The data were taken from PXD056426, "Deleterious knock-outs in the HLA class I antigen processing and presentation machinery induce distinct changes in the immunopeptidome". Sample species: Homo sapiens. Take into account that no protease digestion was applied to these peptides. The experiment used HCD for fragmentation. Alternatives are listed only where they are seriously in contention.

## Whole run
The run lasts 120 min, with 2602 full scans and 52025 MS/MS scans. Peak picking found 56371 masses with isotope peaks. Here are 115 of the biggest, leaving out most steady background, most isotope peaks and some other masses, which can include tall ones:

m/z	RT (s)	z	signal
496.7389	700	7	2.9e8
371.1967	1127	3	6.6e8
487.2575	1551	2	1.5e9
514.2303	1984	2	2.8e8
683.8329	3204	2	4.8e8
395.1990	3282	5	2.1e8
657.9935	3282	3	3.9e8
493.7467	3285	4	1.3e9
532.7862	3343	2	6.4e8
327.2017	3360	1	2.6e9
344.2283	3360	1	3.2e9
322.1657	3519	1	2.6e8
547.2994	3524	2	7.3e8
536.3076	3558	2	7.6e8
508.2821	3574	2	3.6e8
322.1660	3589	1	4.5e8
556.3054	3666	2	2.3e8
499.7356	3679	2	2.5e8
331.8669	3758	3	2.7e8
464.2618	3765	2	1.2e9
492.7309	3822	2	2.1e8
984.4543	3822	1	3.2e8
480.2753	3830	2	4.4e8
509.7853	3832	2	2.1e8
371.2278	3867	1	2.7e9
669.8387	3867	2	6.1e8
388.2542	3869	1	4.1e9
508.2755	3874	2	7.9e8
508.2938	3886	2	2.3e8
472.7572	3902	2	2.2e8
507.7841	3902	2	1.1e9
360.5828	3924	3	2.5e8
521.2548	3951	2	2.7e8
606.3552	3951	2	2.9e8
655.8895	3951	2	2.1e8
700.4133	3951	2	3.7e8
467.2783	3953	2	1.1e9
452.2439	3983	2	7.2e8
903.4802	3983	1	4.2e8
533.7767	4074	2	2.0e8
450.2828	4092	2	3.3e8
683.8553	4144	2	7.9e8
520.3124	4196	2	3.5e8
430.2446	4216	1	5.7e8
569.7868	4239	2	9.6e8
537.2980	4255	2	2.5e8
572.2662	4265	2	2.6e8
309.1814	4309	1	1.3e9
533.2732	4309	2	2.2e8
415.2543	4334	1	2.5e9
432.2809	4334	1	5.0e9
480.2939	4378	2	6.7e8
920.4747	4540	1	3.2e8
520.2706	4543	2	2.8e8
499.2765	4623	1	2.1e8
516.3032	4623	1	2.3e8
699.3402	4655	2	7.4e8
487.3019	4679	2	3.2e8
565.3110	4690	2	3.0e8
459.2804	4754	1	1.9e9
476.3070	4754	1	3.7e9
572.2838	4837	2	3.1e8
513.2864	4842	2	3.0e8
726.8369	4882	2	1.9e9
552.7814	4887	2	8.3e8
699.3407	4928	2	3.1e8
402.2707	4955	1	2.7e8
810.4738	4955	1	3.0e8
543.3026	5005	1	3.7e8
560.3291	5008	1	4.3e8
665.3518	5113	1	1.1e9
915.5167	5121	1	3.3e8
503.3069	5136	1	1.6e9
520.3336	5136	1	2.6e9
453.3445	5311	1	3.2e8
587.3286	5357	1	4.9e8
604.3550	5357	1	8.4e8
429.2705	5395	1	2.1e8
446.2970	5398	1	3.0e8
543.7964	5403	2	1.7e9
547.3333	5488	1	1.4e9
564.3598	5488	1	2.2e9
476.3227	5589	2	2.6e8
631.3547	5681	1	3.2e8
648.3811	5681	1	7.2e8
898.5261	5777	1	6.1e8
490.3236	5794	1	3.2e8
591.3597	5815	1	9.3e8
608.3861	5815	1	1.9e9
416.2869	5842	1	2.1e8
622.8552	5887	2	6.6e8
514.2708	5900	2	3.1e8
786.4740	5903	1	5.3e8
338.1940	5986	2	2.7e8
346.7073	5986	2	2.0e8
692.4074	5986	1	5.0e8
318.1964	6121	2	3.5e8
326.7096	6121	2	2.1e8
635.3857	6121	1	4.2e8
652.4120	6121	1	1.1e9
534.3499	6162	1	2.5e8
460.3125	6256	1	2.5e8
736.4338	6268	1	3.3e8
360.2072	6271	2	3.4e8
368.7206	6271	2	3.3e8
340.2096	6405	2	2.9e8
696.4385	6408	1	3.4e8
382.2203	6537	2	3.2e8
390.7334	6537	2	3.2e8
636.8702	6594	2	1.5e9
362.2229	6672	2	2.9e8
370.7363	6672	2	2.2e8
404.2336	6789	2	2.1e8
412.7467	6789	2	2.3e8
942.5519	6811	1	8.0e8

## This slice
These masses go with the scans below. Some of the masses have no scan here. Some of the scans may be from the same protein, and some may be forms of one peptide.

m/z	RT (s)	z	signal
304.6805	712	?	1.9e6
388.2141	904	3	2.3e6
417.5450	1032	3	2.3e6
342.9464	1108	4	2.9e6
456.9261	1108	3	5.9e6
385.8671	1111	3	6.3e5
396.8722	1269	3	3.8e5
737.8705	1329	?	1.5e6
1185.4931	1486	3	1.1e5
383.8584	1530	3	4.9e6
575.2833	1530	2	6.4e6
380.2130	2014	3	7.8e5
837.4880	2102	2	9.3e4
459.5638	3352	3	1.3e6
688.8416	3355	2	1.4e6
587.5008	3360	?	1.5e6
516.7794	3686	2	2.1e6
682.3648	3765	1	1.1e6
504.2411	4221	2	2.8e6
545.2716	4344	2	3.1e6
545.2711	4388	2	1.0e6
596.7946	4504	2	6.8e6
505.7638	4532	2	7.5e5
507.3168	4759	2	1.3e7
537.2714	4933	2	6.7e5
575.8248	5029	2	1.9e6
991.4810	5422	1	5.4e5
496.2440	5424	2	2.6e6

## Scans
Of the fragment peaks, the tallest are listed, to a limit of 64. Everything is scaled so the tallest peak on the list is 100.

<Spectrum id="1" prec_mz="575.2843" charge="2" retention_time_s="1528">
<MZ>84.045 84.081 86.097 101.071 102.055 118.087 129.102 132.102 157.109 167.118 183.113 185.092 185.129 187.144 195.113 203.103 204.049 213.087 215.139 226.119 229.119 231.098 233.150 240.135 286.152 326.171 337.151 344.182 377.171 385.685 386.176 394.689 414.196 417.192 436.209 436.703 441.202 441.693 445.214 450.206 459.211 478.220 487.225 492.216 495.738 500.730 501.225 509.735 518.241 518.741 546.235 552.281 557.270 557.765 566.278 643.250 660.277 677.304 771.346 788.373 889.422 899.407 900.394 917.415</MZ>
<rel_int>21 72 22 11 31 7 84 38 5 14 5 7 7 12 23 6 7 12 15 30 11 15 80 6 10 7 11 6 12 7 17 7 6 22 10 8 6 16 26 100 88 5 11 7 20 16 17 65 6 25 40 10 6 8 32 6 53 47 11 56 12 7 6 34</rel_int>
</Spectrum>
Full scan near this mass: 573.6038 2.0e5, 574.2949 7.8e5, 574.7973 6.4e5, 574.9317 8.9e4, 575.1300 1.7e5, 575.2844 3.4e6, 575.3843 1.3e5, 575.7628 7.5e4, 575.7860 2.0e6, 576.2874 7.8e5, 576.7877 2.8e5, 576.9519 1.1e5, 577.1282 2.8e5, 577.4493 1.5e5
Possible peptides:
1. REMENKETL (prob. 0.99)
From: Mitogen-activated protein kinase kinase kinase 1 (MAP3K1, Q13233)
Ion assignments: [(84.045, "immonium E-H2O"), (84.081, "immonium K-NH3"), (86.097, "immonium L/I"), (102.055, "immonium E"), (132.102, "y_1"), (203.103, "internal ET-CO"), (213.087, "internal ET-H2O"), (215.139, "y_2-H2O"), (231.098, "internal ET"), (233.150, "y_2"), (286.152, "b_2"), (344.182, "y_3-H2O"), (385.685, "b_6-H2O²⁺"), (386.176, "b_6-NH3²⁺"), (394.689, "b_6²⁺"), (417.192, "b_3"), (450.206, "b_7-H2O²⁺"), (459.211, "b_7²⁺"), (500.730, "b_8-H2O²⁺"), (501.225, "b_8-NH3²⁺"), (509.735, "b_8²⁺"), (518.241, "a_4"), (546.235, "b_4"), (566.278, "parent-H2O²⁺"), (643.250, "b_5-NH3"), (660.277, "b_5"), (771.346, "b_6-NH3"), (788.373, "b_6"), (889.422, "a_7"), (899.407, "b_7-H2O"), (900.394, "b_7-NH3"), (917.415, "b_7")]

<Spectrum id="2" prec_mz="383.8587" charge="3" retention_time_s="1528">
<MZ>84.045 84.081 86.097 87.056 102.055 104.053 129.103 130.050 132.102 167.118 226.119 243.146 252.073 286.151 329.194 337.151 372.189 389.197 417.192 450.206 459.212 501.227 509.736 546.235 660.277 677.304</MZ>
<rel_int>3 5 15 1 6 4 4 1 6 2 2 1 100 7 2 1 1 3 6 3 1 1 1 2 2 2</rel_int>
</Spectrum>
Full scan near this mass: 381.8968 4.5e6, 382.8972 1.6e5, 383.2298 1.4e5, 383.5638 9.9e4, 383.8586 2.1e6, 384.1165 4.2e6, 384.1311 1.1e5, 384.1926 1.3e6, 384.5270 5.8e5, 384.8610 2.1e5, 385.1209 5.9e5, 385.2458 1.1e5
The same neutral mass as scan 1, in a different charge state and at about the same time. Shared peaks include scan 1's b_2, b_3, b_4, b_5, b_7²⁺, b_8²⁺ and y_1.
Possible peptides:
1. REMENKETL (prob. 0.99)
From: Mitogen-activated protein kinase kinase kinase 1 (MAP3K1, Q13233)
Ion assignments: [(84.045, "immonium E-H2O"), (84.081, "immonium K-NH3"), (86.097, "immonium L/I"), (87.056, "immonium N"), (102.055, "immonium E"), (104.053, "immonium M"), (132.102, "y_1"), (286.151, "b_2"), (372.189, "internal ENK"), (389.197, "a_3"), (417.192, "b_3"), (450.206, "b_7-H2O²⁺"), (459.212, "b_7²⁺"), (501.227, "b_8-NH3²⁺"), (509.736, "b_8²⁺"), (546.235, "b_4"), (660.277, "b_5")]

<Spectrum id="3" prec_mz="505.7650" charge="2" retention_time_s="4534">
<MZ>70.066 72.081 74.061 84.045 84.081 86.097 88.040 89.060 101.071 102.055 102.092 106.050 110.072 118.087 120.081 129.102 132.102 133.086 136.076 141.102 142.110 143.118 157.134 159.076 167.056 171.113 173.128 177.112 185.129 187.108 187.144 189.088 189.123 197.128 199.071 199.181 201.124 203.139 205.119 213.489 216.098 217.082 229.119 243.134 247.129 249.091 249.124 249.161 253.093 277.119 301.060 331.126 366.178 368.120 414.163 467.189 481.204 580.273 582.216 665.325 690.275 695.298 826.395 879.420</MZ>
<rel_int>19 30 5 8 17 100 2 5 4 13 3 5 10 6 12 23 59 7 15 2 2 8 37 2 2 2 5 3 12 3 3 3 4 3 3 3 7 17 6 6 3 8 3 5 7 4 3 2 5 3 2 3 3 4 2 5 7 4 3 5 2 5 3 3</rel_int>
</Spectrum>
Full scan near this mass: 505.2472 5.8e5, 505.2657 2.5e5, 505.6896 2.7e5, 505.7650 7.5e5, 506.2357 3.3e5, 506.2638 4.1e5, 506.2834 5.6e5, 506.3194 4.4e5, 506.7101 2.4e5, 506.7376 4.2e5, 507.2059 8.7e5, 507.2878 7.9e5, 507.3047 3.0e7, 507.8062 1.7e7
Possible peptides:
1. SIDCYLLAL (prob. 0.25)
2. SIDCYLLAI (prob. 0.25)
These differ only by I and L, which have the same mass.
From: Olfactory receptor 9Q1 (OR9Q1, Q8NGQ5) (or a close relative), if the peptide is right
Ion assignments (best match): [(86.097, "immonium L/I"), (88.040, "immonium D"), (132.102, "y_1"), (136.076, "immonium Y"), (173.128, "a_2"), (185.129, "y_2-H2O"), (201.124, "b_2"), (203.139, "y_2"), (582.216, "b_5"), (695.298, "b_6"), (879.420, "b_8")]

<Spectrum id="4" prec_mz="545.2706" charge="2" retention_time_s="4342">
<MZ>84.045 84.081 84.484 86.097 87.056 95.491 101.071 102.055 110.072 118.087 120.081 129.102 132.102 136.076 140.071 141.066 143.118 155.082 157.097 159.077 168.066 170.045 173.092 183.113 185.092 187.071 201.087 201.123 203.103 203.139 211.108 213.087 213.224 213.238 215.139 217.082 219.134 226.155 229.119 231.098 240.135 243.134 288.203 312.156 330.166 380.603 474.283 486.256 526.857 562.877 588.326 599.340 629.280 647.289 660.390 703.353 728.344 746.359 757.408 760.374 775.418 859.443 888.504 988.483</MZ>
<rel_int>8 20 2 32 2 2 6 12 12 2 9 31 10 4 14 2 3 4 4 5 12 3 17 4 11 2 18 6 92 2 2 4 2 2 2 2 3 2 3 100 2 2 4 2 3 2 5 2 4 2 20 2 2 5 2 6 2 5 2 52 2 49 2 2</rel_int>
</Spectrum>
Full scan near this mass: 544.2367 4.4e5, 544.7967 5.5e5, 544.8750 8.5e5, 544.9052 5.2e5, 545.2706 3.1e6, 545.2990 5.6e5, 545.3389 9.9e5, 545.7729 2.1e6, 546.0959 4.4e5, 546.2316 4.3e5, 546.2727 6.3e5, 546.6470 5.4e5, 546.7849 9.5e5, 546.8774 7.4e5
Possible peptides:
1. TEVGDNWRL (prob. 0.99)
From: Protein Hook homolog 3 (HOOK3, Q86VS8)
Ion assignments: [(84.045, "immonium E-H2O"), (86.097, "immonium L/I"), (87.056, "immonium N"), (102.055, "immonium E"), (129.102, "internal VG-CO"), (132.102, "y_1"), (157.097, "internal VG"), (201.123, "internal EV-CO"), (203.103, "a_2"), (211.108, "internal EV-H2O"), (213.087, "b_2-H2O"), (229.119, "internal EV"), (231.098, "b_2"), (288.203, "y_2"), (312.156, "b_3-H2O"), (330.166, "b_3"), (474.283, "y_3"), (588.326, "y_4"), (703.353, "y_5"), (760.374, "y_6"), (859.443, "y_7"), (988.483, "y_8")]

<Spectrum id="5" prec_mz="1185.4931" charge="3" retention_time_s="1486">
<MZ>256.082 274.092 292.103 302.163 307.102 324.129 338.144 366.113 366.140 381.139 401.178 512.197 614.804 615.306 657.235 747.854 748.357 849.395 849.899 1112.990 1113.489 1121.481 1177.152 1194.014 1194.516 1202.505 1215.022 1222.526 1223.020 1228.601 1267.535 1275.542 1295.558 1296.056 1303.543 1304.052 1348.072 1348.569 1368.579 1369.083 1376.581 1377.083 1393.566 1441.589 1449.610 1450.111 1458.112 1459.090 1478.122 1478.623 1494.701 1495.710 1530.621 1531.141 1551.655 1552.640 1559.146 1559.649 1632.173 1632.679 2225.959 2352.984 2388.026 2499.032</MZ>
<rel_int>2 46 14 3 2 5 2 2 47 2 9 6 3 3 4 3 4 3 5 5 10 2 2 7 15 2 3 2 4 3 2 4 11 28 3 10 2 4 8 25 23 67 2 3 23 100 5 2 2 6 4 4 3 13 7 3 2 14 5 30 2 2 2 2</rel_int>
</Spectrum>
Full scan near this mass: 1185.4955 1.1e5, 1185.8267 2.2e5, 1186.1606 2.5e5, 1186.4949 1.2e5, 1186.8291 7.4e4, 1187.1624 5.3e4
Possible peptides: unassigned

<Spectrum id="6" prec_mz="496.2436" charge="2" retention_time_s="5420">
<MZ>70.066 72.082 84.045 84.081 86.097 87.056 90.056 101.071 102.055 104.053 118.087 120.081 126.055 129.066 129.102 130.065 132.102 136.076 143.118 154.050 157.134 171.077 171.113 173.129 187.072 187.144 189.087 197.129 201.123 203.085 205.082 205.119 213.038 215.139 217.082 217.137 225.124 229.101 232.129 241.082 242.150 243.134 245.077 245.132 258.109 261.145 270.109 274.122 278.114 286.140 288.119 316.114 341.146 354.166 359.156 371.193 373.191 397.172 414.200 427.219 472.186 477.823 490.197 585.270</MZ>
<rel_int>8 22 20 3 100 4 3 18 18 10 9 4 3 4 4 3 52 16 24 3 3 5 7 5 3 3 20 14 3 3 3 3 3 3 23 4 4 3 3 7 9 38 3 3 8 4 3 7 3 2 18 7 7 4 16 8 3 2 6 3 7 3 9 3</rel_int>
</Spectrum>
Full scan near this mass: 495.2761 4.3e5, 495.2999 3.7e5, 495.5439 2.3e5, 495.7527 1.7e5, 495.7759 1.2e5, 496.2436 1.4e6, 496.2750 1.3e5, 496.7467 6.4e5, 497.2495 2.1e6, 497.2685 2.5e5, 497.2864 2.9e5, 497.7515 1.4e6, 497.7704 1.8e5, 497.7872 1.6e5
Possible peptides:
1. SEAAMLQEL (prob. 0.99)
From: Protein arginine N-methyltransferase 5 (PRMT5, O14744)
Ion assignments: [(84.045, "immonium E-H2O"), (86.097, "immonium L/I"), (101.071, "immonium Q"), (102.055, "immonium E"), (104.053, "immonium M"), (132.102, "y_1"), (189.087, "a_2"), (203.085, "internal AM"), (217.082, "b_2"), (217.137, "internal ML-CO"), (242.150, "internal LQ"), (243.134, "y_2-H2O"), (245.132, "internal ML"), (258.109, "internal QE"), (261.145, "y_2"), (270.109, "b_3-H2O"), (274.122, "internal AAM"), (288.119, "b_3"), (341.146, "b_4-H2O"), (359.156, "b_4"), (371.193, "y_3-H2O"), (373.191, "internal MLQ"), (472.186, "b_5-H2O"), (490.197, "b_5"), (585.270, "b_6-H2O")]

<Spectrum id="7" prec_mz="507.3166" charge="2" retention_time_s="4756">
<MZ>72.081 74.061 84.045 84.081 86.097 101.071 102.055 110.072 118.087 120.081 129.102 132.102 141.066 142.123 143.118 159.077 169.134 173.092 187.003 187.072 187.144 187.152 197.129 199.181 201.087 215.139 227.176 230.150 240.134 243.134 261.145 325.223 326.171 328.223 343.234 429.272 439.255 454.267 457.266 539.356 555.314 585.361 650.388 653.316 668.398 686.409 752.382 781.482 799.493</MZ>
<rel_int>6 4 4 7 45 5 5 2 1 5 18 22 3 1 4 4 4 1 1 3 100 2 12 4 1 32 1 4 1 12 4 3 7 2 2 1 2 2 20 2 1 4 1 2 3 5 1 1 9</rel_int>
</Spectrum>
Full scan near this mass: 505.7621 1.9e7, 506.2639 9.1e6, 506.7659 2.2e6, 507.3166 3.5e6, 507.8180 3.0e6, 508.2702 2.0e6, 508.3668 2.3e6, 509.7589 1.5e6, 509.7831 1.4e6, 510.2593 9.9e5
Possible peptides:
1. TLLTKPVEI (prob. 0.99)
From: 1-phosphatidylinositol 4,5-bisphosphate phosphodiesterase gamma-1 (PLCG1, P19174)
Ion assignments: [(72.081, "immonium V"), (74.061, "a_1"), (84.045, "immonium E-H2O"), (84.081, "immonium K-NH3"), (86.097, "immonium L/I"), (102.055, "immonium E"), (132.102, "y_1"), (187.144, "a_2"), (197.129, "b_2-H2O"), (199.181, "internal LL-CO"), (215.139, "b_2"), (227.176, "internal LL"), (230.150, "internal TK"), (243.134, "y_2-H2O"), (261.145, "y_2"), (325.223, "internal KPV"), (326.171, "internal PVE"), (328.223, "b_3"), (343.234, "internal LTK"), (429.272, "b_4"), (439.255, "y_4-H2O"), (454.267, "internal KPVE"), (457.266, "y_4"), (539.356, "b_5-H2O"), (585.361, "y_5"), (668.398, "y_6-H2O"), (686.409, "y_6"), (781.482, "y_7-H2O"), (799.493, "y_7")]

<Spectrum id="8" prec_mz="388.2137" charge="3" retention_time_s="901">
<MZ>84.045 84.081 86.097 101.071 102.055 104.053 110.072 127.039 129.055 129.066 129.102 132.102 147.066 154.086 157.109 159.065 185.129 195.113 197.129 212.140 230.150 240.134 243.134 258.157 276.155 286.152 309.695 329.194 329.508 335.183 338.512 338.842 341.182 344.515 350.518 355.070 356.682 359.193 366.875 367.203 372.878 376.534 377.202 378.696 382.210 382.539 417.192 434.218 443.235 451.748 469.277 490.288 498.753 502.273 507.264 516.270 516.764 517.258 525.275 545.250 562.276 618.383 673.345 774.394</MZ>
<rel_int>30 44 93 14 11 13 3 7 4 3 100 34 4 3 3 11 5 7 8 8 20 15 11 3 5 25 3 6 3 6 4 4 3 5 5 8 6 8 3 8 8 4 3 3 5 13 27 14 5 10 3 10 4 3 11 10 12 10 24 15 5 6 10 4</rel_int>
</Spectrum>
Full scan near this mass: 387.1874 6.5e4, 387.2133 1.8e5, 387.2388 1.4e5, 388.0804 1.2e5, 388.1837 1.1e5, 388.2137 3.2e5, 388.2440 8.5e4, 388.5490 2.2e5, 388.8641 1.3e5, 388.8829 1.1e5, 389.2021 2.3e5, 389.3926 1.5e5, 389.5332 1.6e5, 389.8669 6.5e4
Possible peptides:
1. REMQKTKEL (prob. 0.99)
From: Centromere protein R (ITGB3BP, Q13352)
Ion assignments: [(84.045, "immonium E-H2O"), (84.081, "immonium K-NH3"), (86.097, "immonium L/I"), (101.071, "immonium Q"), (102.055, "immonium E"), (104.053, "immonium M"), (132.102, "y_1"), (212.140, "internal KT-H2O"), (230.150, "internal KT"), (243.134, "y_2-H2O"), (258.157, "a_2"), (286.152, "b_2"), (309.695, "y_5²⁺"), (341.182, "internal TKE-H2O"), (359.193, "internal TKE"), (378.696, "b_6-H2O²⁺"), (382.210, "parent-H2O³⁺"), (382.539, "parent-NH3³⁺"), (417.192, "b_3"), (443.235, "b_7-NH3²⁺"), (451.748, "b_7²⁺"), (490.288, "y_4"), (507.264, "b_8-H2O²⁺"), (516.270, "b_8²⁺"), (517.258, "a_4"), (545.250, "b_4"), (618.383, "y_5"), (673.345, "b_5"), (774.394, "b_6")]

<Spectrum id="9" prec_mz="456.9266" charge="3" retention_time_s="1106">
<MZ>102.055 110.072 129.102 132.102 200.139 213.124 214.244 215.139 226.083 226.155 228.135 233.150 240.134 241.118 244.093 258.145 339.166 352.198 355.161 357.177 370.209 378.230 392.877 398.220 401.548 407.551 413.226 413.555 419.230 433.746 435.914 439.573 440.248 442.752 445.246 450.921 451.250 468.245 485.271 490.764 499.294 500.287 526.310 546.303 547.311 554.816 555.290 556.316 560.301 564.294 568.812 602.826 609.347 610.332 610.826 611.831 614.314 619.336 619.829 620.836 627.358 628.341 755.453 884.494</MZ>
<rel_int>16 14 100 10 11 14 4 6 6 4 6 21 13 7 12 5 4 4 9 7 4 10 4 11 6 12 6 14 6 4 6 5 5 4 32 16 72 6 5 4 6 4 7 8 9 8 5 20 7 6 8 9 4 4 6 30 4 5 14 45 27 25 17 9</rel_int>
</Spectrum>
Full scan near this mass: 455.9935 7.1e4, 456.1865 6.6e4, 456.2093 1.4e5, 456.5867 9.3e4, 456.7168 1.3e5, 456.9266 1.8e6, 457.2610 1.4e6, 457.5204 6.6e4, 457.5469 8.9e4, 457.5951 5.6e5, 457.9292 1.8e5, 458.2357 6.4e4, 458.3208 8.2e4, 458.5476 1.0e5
Possible peptides:
1. KENLEKTRHTL (prob. 0.99)
From: Caveolae-associated protein 1 (CAVIN1, Q6NZI2)
Ion assignments: [(102.055, "immonium E"), (110.072, "immonium H"), (132.102, "y_1"), (200.139, "internal NL-CO"), (215.139, "y_2-H2O"), (226.083, "internal EN-H2O"), (228.135, "internal NL"), (233.150, "y_2"), (240.134, "b_2-H2O"), (241.118, "b_2-NH3"), (244.093, "internal EN"), (258.145, "b_2"), (339.166, "internal ENL-H2O"), (352.198, "y_3-H2O"), (355.161, "b_3-NH3"), (357.177, "internal ENL"), (370.209, "y_3"), (378.230, "y_6²⁺"), (413.226, "b_7-H2O²⁺"), (433.746, "y_7-H2O²⁺"), (442.752, "y_7²⁺"), (450.921, "parent-H2O³⁺"), (451.250, "parent-NH3³⁺"), (468.245, "b_4-NH3"), (485.271, "b_4"), (499.294, "y_8²⁺"), (500.287, "b_8²⁺"), (526.310, "y_4"), (547.311, "y_9-H2O²⁺"), (556.316, "y_9²⁺"), (560.301, "b_9-NH3²⁺"), (568.812, "b_9²⁺"), (609.347, "y_5-H2O"), (610.332, "y_5-NH3"), (610.826, "b_10-NH3²⁺"), (611.831, "y_10-H2O²⁺"), (614.314, "b_5"), (619.336, "b_10²⁺"), (620.836, "y_10²⁺"), (627.358, "y_5"), (755.453, "y_6"), (884.494, "y_7")]

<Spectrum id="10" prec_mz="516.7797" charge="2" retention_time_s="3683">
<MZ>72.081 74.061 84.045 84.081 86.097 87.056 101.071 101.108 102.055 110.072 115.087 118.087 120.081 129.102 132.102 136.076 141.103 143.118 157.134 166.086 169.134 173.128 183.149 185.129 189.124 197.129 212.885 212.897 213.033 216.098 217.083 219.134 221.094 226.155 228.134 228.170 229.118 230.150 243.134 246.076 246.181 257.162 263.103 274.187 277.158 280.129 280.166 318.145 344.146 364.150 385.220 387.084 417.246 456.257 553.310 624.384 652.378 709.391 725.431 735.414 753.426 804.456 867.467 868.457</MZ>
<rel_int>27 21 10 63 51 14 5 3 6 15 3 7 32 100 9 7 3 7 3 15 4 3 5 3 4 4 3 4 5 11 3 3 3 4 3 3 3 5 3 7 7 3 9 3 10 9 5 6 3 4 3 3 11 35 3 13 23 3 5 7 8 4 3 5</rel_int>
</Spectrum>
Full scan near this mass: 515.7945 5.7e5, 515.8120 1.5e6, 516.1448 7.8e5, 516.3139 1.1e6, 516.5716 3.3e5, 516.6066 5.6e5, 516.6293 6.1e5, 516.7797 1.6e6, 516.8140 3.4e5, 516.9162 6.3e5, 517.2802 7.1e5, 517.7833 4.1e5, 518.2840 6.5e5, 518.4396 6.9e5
Possible peptides:
1. REVAPVTNF (prob. 0.99)
From: G patch domain-containing protein 2-like (GPATCH2L, Q9NWQ4)
Ion assignments: [(72.081, "immonium V"), (74.061, "immonium T"), (84.045, "immonium E-H2O"), (87.056, "immonium N"), (102.055, "immonium E"), (120.081, "immonium F"), (166.086, "y_1"), (263.103, "y_2-NH3"), (277.158, "b_5²⁺"), (280.129, "y_2"), (364.150, "y_3-NH3"), (385.220, "b_3"), (456.257, "b_4"), (553.310, "b_5"), (624.384, "a_6"), (652.378, "b_6"), (725.431, "a_7"), (735.414, "b_7-H2O"), (753.426, "b_7"), (867.467, "b_8")]

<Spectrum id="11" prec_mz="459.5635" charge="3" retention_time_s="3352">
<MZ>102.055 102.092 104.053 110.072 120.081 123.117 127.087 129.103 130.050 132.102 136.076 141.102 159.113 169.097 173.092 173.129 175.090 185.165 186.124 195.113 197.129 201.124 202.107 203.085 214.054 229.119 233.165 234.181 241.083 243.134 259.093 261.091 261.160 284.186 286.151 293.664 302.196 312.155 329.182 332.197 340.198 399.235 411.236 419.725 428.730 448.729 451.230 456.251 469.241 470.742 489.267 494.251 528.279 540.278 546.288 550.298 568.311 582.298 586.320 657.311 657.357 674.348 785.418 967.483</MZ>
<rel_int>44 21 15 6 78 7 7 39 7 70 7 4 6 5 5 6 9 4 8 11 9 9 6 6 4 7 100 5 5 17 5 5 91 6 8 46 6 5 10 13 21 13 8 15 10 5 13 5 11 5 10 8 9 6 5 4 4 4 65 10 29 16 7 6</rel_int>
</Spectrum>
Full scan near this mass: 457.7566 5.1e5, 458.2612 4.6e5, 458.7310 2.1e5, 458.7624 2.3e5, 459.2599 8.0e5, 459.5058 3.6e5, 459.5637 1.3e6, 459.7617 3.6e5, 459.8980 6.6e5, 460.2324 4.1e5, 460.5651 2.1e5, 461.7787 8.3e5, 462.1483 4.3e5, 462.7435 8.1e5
Possible peptides:
1. RELEEKAMEEL (prob. 0.99)
From: Kinesin-like protein KIF2C (KIF2C, Q99661)
Ion assignments: [(102.055, "immonium E"), (104.053, "immonium M"), (132.102, "y_1"), (243.134, "y_2-H2O"), (286.151, "b_2"), (399.235, "b_3"), (419.725, "b_7-H2O²⁺"), (428.730, "b_7²⁺"), (494.251, "b_8²⁺"), (528.279, "b_4"), (785.418, "b_6")]

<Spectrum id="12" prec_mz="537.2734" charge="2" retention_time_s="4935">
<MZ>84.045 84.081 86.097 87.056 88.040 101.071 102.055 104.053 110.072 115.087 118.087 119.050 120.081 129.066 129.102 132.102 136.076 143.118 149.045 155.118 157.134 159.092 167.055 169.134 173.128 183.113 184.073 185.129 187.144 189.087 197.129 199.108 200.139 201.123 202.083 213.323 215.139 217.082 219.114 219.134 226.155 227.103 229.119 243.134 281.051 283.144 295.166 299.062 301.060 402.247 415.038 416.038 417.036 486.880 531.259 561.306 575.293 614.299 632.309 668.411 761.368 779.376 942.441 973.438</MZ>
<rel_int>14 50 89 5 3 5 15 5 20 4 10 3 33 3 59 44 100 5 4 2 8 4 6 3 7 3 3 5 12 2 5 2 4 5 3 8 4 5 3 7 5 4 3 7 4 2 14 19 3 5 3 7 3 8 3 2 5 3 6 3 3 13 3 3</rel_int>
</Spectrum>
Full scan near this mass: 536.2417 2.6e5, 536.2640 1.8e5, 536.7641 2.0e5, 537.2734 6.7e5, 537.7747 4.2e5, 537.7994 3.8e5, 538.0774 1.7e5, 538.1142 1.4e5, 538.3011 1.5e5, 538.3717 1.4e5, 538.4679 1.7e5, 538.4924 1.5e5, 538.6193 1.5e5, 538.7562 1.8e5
Possible peptides:
1. KAMAETFYL (prob. 0.99)
From: Nuclease EXOG, mitochondrial (EXOG, Q9Y2C4)
Ion assignments: [(84.045, "immonium E-H2O"), (84.081, "immonium K-NH3"), (86.097, "immonium L/I"), (102.055, "immonium E"), (104.053, "immonium M"), (120.081, "immonium F"), (132.102, "y_1"), (136.076, "immonium Y"), (183.113, "b_2-NH3"), (200.139, "b_2"), (295.166, "y_2"), (531.259, "b_5"), (614.299, "b_6-H2O"), (632.309, "b_6"), (761.368, "b_7-H2O"), (779.376, "b_7"), (942.441, "b_8")]

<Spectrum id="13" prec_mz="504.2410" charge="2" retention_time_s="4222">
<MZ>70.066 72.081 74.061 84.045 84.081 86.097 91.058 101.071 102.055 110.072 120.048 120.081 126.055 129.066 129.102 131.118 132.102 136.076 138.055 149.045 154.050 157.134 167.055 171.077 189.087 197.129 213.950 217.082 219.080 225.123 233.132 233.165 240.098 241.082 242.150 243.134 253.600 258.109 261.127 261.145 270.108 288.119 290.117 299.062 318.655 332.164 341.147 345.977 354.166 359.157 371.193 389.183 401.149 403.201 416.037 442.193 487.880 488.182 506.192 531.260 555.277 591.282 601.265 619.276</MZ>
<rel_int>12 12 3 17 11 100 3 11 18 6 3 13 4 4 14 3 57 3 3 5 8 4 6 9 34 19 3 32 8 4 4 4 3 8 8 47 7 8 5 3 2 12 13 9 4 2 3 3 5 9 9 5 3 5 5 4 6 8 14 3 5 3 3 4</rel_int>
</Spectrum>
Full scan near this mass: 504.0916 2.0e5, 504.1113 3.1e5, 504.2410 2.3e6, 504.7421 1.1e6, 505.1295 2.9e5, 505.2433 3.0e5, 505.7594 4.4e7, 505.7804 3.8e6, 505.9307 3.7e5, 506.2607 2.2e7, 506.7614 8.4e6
Compared with scan 6, the neutral mass is about 15.99 Da heavier. The peaks in common include scan 6's b_2, b_3, b_4, y_1 and y_2. Moved by the same mass: that scan's b_5 to 506.192.
Possible peptides:
1. SEAAM[+15.9949]LQEL (prob. 0.99)
From: Protein arginine N-methyltransferase 5 (PRMT5, O14744)
Ion assignments: [(84.045, "immonium E-H2O"), (86.097, "immonium L/I"), (101.071, "immonium Q"), (102.055, "immonium E"), (132.102, "y_1"), (189.087, "a_2"), (217.082, "b_2"), (219.080, "internal AM[+15.9949]"), (233.132, "internal M[+15.9949]L-CO"), (240.098, "internal QE-H2O"), (242.150, "internal LQ"), (243.134, "y_2-H2O"), (258.109, "internal QE"), (261.127, "internal M[+15.9949]L"), (261.145, "y_2"), (270.108, "b_3-H2O"), (288.119, "b_3"), (290.117, "internal AAM[+15.9949]"), (332.164, "internal AM[+15.9949]L"), (341.147, "b_4-H2O"), (359.157, "b_4"), (371.193, "y_3-H2O"), (389.183, "internal M[+15.9949]LQ"), (403.201, "internal AAM[+15.9949]L"), (442.193, "b_5-CH4SO"), (488.182, "b_5-H2O"), (506.192, "b_5"), (555.277, "b_6-CH4SO"), (591.282, "a_6"), (601.265, "b_6-H2O"), (619.276, "b_6")]

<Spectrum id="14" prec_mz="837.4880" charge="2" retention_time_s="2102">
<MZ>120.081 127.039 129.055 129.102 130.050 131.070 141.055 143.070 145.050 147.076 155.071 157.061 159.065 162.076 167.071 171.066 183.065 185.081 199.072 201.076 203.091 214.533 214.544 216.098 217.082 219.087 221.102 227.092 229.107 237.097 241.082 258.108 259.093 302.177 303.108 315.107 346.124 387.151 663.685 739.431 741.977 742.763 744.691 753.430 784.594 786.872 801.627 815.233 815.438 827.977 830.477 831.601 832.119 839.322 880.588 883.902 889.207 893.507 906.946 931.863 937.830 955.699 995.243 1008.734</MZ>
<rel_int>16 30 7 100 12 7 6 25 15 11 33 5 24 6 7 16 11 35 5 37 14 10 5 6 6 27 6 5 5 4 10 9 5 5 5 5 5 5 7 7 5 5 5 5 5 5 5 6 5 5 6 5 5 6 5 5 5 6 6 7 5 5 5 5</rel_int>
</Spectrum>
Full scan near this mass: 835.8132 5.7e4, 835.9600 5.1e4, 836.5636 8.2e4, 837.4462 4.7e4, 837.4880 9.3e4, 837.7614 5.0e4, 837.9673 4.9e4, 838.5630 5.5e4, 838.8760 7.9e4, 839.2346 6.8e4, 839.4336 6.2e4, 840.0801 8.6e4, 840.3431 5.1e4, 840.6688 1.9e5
Possible peptides: unidentified

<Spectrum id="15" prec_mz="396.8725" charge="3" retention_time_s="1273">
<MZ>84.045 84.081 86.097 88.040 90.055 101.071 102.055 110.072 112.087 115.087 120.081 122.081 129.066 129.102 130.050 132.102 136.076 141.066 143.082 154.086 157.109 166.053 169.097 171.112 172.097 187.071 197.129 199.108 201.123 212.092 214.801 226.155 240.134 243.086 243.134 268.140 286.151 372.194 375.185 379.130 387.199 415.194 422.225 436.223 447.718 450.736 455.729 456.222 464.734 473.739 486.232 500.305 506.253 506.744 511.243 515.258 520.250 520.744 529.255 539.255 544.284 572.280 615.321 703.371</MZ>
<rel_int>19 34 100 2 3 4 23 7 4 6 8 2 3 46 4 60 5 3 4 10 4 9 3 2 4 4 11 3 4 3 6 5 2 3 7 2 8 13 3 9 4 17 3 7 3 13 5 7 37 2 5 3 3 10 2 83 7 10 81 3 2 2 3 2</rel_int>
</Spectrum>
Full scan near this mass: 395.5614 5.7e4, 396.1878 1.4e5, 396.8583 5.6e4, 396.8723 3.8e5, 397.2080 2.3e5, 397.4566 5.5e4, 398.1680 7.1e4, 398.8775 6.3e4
Possible peptides:
1. REEATRQGEL (prob. 0.99)
From: Cleavage and polyadenylation specificity factor subunit 1 (CPSF1, Q10570)
Ion assignments: [(84.045, "immonium E-H2O"), (86.097, "immonium L/I"), (101.071, "immonium Q"), (102.055, "immonium E"), (112.087, "immonium R-NH3"), (132.102, "y_1"), (187.071, "internal GE"), (243.134, "y_2-H2O"), (268.140, "b_2-H2O"), (286.151, "b_2"), (372.194, "b_6²⁺"), (387.199, "a_3"), (415.194, "b_3"), (436.223, "b_7²⁺"), (455.729, "b_8-H2O²⁺"), (456.222, "b_8-NH3²⁺"), (464.734, "b_8²⁺"), (486.232, "b_4"), (520.250, "b_9-H2O²⁺"), (520.744, "b_9-NH3²⁺"), (529.255, "b_9²⁺"), (703.371, "y_6")]

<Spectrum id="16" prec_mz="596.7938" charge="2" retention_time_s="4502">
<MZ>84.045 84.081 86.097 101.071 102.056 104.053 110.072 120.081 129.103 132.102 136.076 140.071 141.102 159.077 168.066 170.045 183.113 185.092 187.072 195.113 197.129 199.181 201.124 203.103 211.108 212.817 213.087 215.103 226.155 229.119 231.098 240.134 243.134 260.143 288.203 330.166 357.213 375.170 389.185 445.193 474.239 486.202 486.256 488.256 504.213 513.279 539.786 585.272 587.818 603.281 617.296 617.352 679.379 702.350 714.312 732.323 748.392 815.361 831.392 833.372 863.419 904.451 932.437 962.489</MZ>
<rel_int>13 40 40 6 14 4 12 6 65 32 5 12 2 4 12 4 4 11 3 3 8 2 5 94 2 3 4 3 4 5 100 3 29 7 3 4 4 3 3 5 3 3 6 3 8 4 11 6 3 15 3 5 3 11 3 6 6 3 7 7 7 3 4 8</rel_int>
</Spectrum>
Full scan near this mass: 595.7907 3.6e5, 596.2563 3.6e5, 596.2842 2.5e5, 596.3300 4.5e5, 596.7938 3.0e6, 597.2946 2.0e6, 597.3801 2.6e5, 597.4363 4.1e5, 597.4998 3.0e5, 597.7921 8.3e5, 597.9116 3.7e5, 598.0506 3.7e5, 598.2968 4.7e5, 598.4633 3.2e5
Possible peptides:
1. TEVDMKEVEL (prob. 0.99)
From: Amino acid transporter heavy chain SLC3A2 (SLC3A2, P08195)
Ion assignments: [(84.045, "immonium E-H2O"), (84.081, "immonium K-NH3"), (86.097, "immonium L/I"), (102.056, "immonium E"), (104.053, "immonium M"), (132.102, "y_1"), (201.124, "internal EV-CO"), (203.103, "a_2"), (211.108, "internal EV-H2O"), (213.087, "b_2-H2O"), (215.103, "internal VD"), (229.119, "internal EV"), (231.098, "b_2"), (243.134, "y_2-H2O"), (260.143, "internal MK"), (330.166, "b_3"), (357.213, "internal KEV"), (375.170, "internal DMK"), (389.185, "internal MKE"), (445.193, "b_4"), (474.239, "internal VDMK"), (486.256, "internal KEVE"), (488.256, "internal MKEV"), (504.213, "internal DMKE"), (617.352, "y_5"), (748.392, "y_6"), (815.361, "b_7-H2O"), (833.372, "b_7"), (863.419, "y_7"), (904.451, "a_8"), (932.437, "b_8"), (962.489, "y_8")]

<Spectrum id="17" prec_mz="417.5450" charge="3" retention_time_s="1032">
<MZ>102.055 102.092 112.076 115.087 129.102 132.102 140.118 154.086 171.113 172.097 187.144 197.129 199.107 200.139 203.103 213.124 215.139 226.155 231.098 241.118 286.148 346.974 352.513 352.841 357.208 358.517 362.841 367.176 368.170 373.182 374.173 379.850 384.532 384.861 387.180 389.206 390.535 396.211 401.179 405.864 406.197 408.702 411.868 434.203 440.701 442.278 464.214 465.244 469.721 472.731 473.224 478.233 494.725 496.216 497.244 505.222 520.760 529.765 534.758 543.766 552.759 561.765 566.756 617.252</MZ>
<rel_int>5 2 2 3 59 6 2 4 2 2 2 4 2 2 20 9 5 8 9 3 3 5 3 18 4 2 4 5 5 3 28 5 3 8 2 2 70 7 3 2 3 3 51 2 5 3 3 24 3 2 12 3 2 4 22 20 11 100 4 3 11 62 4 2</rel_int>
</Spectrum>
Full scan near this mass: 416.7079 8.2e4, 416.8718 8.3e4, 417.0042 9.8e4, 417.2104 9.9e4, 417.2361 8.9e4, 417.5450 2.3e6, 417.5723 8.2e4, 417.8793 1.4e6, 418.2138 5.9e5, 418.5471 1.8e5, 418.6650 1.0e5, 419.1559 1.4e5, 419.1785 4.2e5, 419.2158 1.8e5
Possible peptides:
1. KESERDRAM[+15.9949]L (prob. 0.99)
From: Protein OS-9 (OS9, Q13438)
Ion assignments: [(102.055, "immonium E"), (132.102, "y_1"), (215.139, "y_2-CH4SO"), (241.118, "b_2-NH3"), (357.208, "y_6-CH4SO²⁺"), (373.182, "b_6²⁺"), (389.206, "y_6²⁺"), (396.211, "parent-CH4SO³⁺"), (401.179, "internal ERD"), (411.868, "parent-NH3³⁺"), (442.278, "y_4-CH4SO"), (465.244, "y_8-CH4SO²⁺"), (478.233, "b_8-NH3²⁺"), (497.244, "y_8²⁺"), (529.765, "y_9-CH4SO²⁺"), (552.759, "y_9-H2O²⁺"), (561.765, "y_9²⁺")]

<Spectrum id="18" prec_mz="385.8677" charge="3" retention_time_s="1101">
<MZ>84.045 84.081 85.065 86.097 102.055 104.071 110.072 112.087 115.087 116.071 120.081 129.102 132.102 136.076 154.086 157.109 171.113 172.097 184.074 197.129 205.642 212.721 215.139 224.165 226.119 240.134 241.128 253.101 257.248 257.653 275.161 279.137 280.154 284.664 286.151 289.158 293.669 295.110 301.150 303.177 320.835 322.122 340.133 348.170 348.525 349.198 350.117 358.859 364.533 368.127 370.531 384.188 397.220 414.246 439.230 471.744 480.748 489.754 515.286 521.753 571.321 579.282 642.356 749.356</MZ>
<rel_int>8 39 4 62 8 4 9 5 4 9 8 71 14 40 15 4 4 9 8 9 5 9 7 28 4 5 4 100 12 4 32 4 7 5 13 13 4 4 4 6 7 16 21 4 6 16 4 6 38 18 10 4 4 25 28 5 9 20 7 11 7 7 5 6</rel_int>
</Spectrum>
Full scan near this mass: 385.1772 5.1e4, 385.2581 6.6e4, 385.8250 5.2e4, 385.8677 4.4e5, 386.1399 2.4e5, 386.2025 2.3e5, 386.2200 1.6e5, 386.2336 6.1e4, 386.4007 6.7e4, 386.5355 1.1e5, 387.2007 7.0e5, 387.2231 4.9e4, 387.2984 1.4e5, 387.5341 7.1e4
Possible peptides:
1. REKYGDKM[+15.9949]L (prob. 0.99)
From: Eukaryotic translation initiation factor 3 subunit L (EIF3L, Q9Y262)
Ion assignments: [(84.045, "immonium E-H2O"), (84.081, "immonium K-NH3"), (86.097, "immonium L/I"), (102.055, "immonium E"), (112.087, "immonium R-NH3"), (132.102, "y_1"), (136.076, "immonium Y"), (215.139, "y_2-CH4SO"), (279.137, "y_2"), (280.154, "b_4-H2O²⁺"), (286.151, "b_2"), (289.158, "b_4²⁺"), (301.150, "internal GDK"), (364.533, "parent-CH4SO³⁺"), (397.220, "b_3-NH3"), (414.246, "b_3"), (439.230, "b_7²⁺"), (515.286, "y_5-CH4SO"), (579.282, "y_5"), (749.356, "b_6")]

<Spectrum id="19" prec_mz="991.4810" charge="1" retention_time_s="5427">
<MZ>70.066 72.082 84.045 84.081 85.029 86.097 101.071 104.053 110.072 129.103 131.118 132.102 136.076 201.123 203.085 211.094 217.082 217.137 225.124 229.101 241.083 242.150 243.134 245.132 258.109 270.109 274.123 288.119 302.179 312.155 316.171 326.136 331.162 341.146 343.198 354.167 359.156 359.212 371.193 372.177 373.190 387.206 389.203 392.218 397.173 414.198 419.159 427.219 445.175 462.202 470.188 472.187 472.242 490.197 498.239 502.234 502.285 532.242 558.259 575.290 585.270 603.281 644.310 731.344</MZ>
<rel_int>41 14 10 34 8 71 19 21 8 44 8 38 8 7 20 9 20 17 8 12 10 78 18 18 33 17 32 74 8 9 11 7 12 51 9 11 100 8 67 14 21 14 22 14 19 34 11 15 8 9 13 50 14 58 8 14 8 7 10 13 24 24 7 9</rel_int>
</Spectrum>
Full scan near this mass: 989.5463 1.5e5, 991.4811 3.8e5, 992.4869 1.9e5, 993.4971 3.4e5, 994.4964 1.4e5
Same neutral mass as scan 6, at another charge and at about the same time. Shared peaks include that scan's b_2, b_3, b_4, b_5 and y_1.
Possible peptides:
1. SEAAMLQEL (prob. 0.99)
From: Protein arginine N-methyltransferase 5 (PRMT5, O14744)
Ion assignments: [(84.045, "immonium E-H2O"), (86.097, "immonium L/I"), (101.071, "immonium Q"), (104.053, "immonium M"), (132.102, "y_1"), (217.082, "b_2"), (243.134, "y_2-H2O"), (274.123, "internal AAM"), (288.119, "b_3"), (316.171, "internal AML"), (331.162, "a_4"), (341.146, "b_4-H2O"), (359.156, "b_4"), (371.193, "y_3-H2O"), (373.190, "internal MLQ"), (387.206, "internal AAML"), (389.203, "y_3"), (462.202, "a_5"), (472.187, "b_5-H2O"), (490.197, "b_5"), (502.234, "internal MLQE"), (502.285, "y_4"), (575.290, "a_6"), (585.270, "b_6-H2O"), (603.281, "b_6"), (731.344, "b_7")]

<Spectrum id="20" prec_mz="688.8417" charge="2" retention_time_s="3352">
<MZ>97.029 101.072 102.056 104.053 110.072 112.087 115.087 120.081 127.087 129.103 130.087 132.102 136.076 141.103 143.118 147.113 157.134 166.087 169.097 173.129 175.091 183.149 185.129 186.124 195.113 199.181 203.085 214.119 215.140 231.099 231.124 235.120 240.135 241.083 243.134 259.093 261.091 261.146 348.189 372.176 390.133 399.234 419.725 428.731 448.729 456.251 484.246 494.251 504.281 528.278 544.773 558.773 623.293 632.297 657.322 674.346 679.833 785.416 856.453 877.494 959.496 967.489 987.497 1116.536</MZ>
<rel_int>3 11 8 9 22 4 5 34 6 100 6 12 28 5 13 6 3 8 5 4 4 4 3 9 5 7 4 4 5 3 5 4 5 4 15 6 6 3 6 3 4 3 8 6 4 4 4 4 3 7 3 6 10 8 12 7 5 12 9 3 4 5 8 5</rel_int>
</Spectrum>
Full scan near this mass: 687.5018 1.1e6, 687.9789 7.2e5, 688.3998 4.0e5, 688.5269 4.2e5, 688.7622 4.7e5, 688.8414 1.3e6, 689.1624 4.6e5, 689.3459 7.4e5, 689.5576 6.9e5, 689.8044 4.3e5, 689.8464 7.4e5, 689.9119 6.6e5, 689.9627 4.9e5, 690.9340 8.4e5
Same neutral mass as scan 11, in a different charge state and at about the same time. The peaks in common include that scan's b_3, b_4, b_6, b_7²⁺, b_8²⁺ and y_1.
Possible peptides:
1. RELEEKAMEEL (prob. 0.99)
From: Kinesin-like protein KIF2C (KIF2C, Q99661)
Ion assignments: [(102.056, "immonium E"), (104.053, "immonium M"), (112.087, "immonium R-NH3"), (132.102, "y_1"), (243.134, "y_2-H2O"), (261.146, "y_2"), (372.176, "y_3-H2O"), (390.133, "internal MEE"), (399.234, "b_3"), (419.725, "b_7-H2O²⁺"), (428.731, "b_7²⁺"), (494.251, "b_8²⁺"), (528.278, "b_4"), (558.773, "b_9²⁺"), (623.293, "b_10²⁺"), (657.322, "b_5"), (679.833, "parent-H2O²⁺"), (785.416, "b_6"), (856.453, "b_7"), (959.496, "a_8"), (987.497, "b_8"), (1116.536, "b_9")]

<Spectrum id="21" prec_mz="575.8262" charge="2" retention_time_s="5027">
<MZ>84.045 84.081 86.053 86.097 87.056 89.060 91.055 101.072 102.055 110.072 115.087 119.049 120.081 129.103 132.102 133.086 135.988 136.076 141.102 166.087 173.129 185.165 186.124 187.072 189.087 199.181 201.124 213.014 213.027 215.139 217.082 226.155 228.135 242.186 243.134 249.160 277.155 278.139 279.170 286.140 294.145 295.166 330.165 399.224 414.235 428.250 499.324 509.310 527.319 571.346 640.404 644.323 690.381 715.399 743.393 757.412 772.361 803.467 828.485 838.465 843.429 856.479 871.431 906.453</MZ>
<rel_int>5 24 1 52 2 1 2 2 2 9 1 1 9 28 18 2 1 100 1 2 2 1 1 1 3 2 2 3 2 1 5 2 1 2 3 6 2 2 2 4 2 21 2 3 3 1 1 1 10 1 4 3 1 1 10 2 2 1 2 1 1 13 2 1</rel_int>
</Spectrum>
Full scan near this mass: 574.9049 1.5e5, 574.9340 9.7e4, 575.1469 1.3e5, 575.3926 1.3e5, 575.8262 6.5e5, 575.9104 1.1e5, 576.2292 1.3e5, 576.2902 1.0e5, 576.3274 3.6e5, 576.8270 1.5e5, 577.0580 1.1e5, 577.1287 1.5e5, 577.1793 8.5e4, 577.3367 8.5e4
Possible peptides:
1. SEIKGEVLYL (prob. 0.99)
From: Protein OS-9 (OS9, Q13438)
Ion assignments: [(84.045, "immonium E-H2O"), (84.081, "immonium K-NH3"), (86.097, "immonium L/I"), (102.055, "immonium E"), (132.102, "y_1"), (136.076, "immonium Y"), (186.124, "internal KG"), (187.072, "internal GE"), (189.087, "a_2"), (215.139, "internal EI-CO"), (217.082, "b_2"), (242.186, "internal IK"), (243.134, "internal EI"), (277.155, "y_2-H2O"), (286.140, "internal GEV"), (295.166, "y_2"), (330.165, "b_3"), (399.224, "internal GEVL"), (414.235, "internal KGEV"), (428.250, "internal EIKG"), (644.323, "b_6"), (715.399, "a_7"), (743.393, "b_7"), (803.467, "y_7-H2O"), (828.485, "a_8"), (838.465, "b_8-H2O"), (856.479, "b_8")]

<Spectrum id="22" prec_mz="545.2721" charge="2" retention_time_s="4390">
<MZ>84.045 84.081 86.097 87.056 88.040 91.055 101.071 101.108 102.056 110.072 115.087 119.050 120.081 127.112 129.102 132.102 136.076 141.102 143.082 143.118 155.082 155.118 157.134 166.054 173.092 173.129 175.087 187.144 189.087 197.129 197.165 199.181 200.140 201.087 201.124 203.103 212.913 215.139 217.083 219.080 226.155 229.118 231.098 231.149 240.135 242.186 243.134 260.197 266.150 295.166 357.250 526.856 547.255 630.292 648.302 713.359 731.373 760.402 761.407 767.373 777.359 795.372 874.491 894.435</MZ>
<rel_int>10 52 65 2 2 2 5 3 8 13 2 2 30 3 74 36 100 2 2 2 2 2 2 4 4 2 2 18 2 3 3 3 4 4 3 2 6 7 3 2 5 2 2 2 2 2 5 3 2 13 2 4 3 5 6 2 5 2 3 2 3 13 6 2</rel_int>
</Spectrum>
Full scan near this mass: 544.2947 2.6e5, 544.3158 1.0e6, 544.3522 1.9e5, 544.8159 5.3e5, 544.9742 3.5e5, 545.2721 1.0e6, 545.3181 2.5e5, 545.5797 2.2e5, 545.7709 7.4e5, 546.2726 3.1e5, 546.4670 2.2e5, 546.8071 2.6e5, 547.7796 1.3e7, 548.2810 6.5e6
Against scan 12, this peptide measures about 16.00 Da heavier. Recurring here: that scan's b_2, y_1 and y_2. Moved by the same mass: scan 12's b_5 to 547.255, b_6 to 648.302, b_7 to 795.372.
Possible peptides:
1. KAM[+15.9949]AETFYL (prob. 0.99)
From: Nuclease EXOG, mitochondrial (EXOG, Q9Y2C4)
Ion assignments: [(84.045, "immonium E-H2O"), (84.081, "immonium K-NH3"), (86.097, "immonium L/I"), (101.108, "a_1"), (102.056, "immonium E"), (120.081, "immonium F"), (132.102, "y_1"), (136.076, "immonium Y"), (173.092, "internal AE-CO"), (200.140, "b_2"), (201.087, "internal AE"), (203.103, "internal ET-CO"), (219.080, "internal AM[+15.9949]"), (231.098, "internal ET"), (295.166, "y_2"), (547.255, "b_5"), (630.292, "b_6-H2O"), (648.302, "b_6"), (731.373, "b_7-CH4SO"), (767.373, "a_7"), (777.359, "b_7-H2O"), (795.372, "b_7"), (894.435, "b_8-CH4SO")]

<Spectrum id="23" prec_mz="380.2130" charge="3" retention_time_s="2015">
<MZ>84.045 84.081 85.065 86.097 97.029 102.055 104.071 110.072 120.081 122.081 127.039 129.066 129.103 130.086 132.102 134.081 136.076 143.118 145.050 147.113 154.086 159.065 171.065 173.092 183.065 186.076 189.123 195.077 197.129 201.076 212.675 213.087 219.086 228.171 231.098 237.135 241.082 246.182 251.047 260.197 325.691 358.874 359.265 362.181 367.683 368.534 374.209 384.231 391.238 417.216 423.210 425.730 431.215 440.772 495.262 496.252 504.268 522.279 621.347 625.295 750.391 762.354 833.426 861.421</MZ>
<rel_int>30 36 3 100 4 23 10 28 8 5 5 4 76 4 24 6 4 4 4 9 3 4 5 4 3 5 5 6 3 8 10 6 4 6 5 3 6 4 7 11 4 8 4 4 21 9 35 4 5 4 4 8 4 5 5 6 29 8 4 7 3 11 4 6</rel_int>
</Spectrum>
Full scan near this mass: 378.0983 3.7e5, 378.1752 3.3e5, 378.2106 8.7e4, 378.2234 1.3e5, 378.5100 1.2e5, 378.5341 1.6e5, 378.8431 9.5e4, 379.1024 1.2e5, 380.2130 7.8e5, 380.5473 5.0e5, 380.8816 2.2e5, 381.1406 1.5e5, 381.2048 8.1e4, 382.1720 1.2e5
Possible peptides:
1. EEVREHVKL (prob. 0.99)
From: SCY1-like protein 2 (SCYL2, Q6P3W7)
Ion assignments: [(84.045, "immonium E-H2O"), (84.081, "immonium K-NH3"), (86.097, "immonium L/I"), (102.055, "a_1"), (110.072, "immonium H"), (132.102, "y_1"), (228.171, "internal VK"), (231.098, "a_2"), (237.135, "internal HV"), (241.082, "b_2-H2O"), (260.197, "y_2"), (359.265, "y_3"), (374.209, "parent-H2O³⁺"), (391.238, "y_6²⁺"), (423.210, "internal REH"), (431.215, "b_7-H2O²⁺"), (440.772, "y_7²⁺"), (495.262, "b_8-H2O²⁺"), (496.252, "b_4-H2O"), (504.268, "b_8²⁺"), (522.279, "internal VREH"), (625.295, "b_5-H2O"), (762.354, "b_6-H2O"), (861.421, "b_7-H2O")]

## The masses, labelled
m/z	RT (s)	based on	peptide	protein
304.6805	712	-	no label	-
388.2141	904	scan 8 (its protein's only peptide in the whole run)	REMQKTKEL	ITGB3BP (rests on one peptide)
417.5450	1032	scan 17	KESERDRAM[+15.9949]L	OS9
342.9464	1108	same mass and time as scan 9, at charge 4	KENLEKTRHTL	CAVIN1
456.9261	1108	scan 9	KENLEKTRHTL	CAVIN1
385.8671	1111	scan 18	REKYGDKM[+15.9949]L	EIF3L
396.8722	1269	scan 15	REEATRQGEL	CPSF1
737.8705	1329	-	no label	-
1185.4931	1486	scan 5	no label	-
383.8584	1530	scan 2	REMENKETL	MAP3K1
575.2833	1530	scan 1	REMENKETL	MAP3K1
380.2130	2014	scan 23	EEVREHVKL	SCYL2
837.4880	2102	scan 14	no label	-
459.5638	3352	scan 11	RELEEKAMEEL	KIF2C
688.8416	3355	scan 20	RELEEKAMEEL	KIF2C
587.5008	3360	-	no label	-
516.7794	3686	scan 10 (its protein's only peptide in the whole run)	REVAPVTNF	GPATCH2L (rests on one peptide)
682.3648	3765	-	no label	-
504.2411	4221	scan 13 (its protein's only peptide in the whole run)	SEAAM[+15.9949]LQEL	PRMT5 (rests on one peptide)
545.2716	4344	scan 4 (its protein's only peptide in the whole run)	TEVGDNWRL	HOOK3 (rests on one peptide)
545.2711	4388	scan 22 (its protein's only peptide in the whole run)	KAM[+15.9949]AETFYL	EXOG (rests on one peptide)
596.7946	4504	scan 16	TEVDMKEVEL	SLC3A2
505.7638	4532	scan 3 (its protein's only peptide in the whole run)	SIDCYLLAL (only a guess)	OR9Q1 (or a close relative), if the peptide is right (rests on one peptide)
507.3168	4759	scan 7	TLLTKPVEI	PLCG1
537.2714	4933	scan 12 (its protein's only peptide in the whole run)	KAMAETFYL	EXOG (rests on one peptide)
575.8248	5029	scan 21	SEIKGEVLYL	OS9
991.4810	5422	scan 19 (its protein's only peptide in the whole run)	SEAAMLQEL	PRMT5 (rests on one peptide)
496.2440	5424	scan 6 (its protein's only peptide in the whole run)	SEAAMLQEL	PRMT5 (rests on one peptide)

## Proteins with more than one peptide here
- Scans 17 and 21: 2 peptides of Protein OS-9 (OS9, Q13438). These scans cover residues 136-145 and 482-491 of its 667 residues.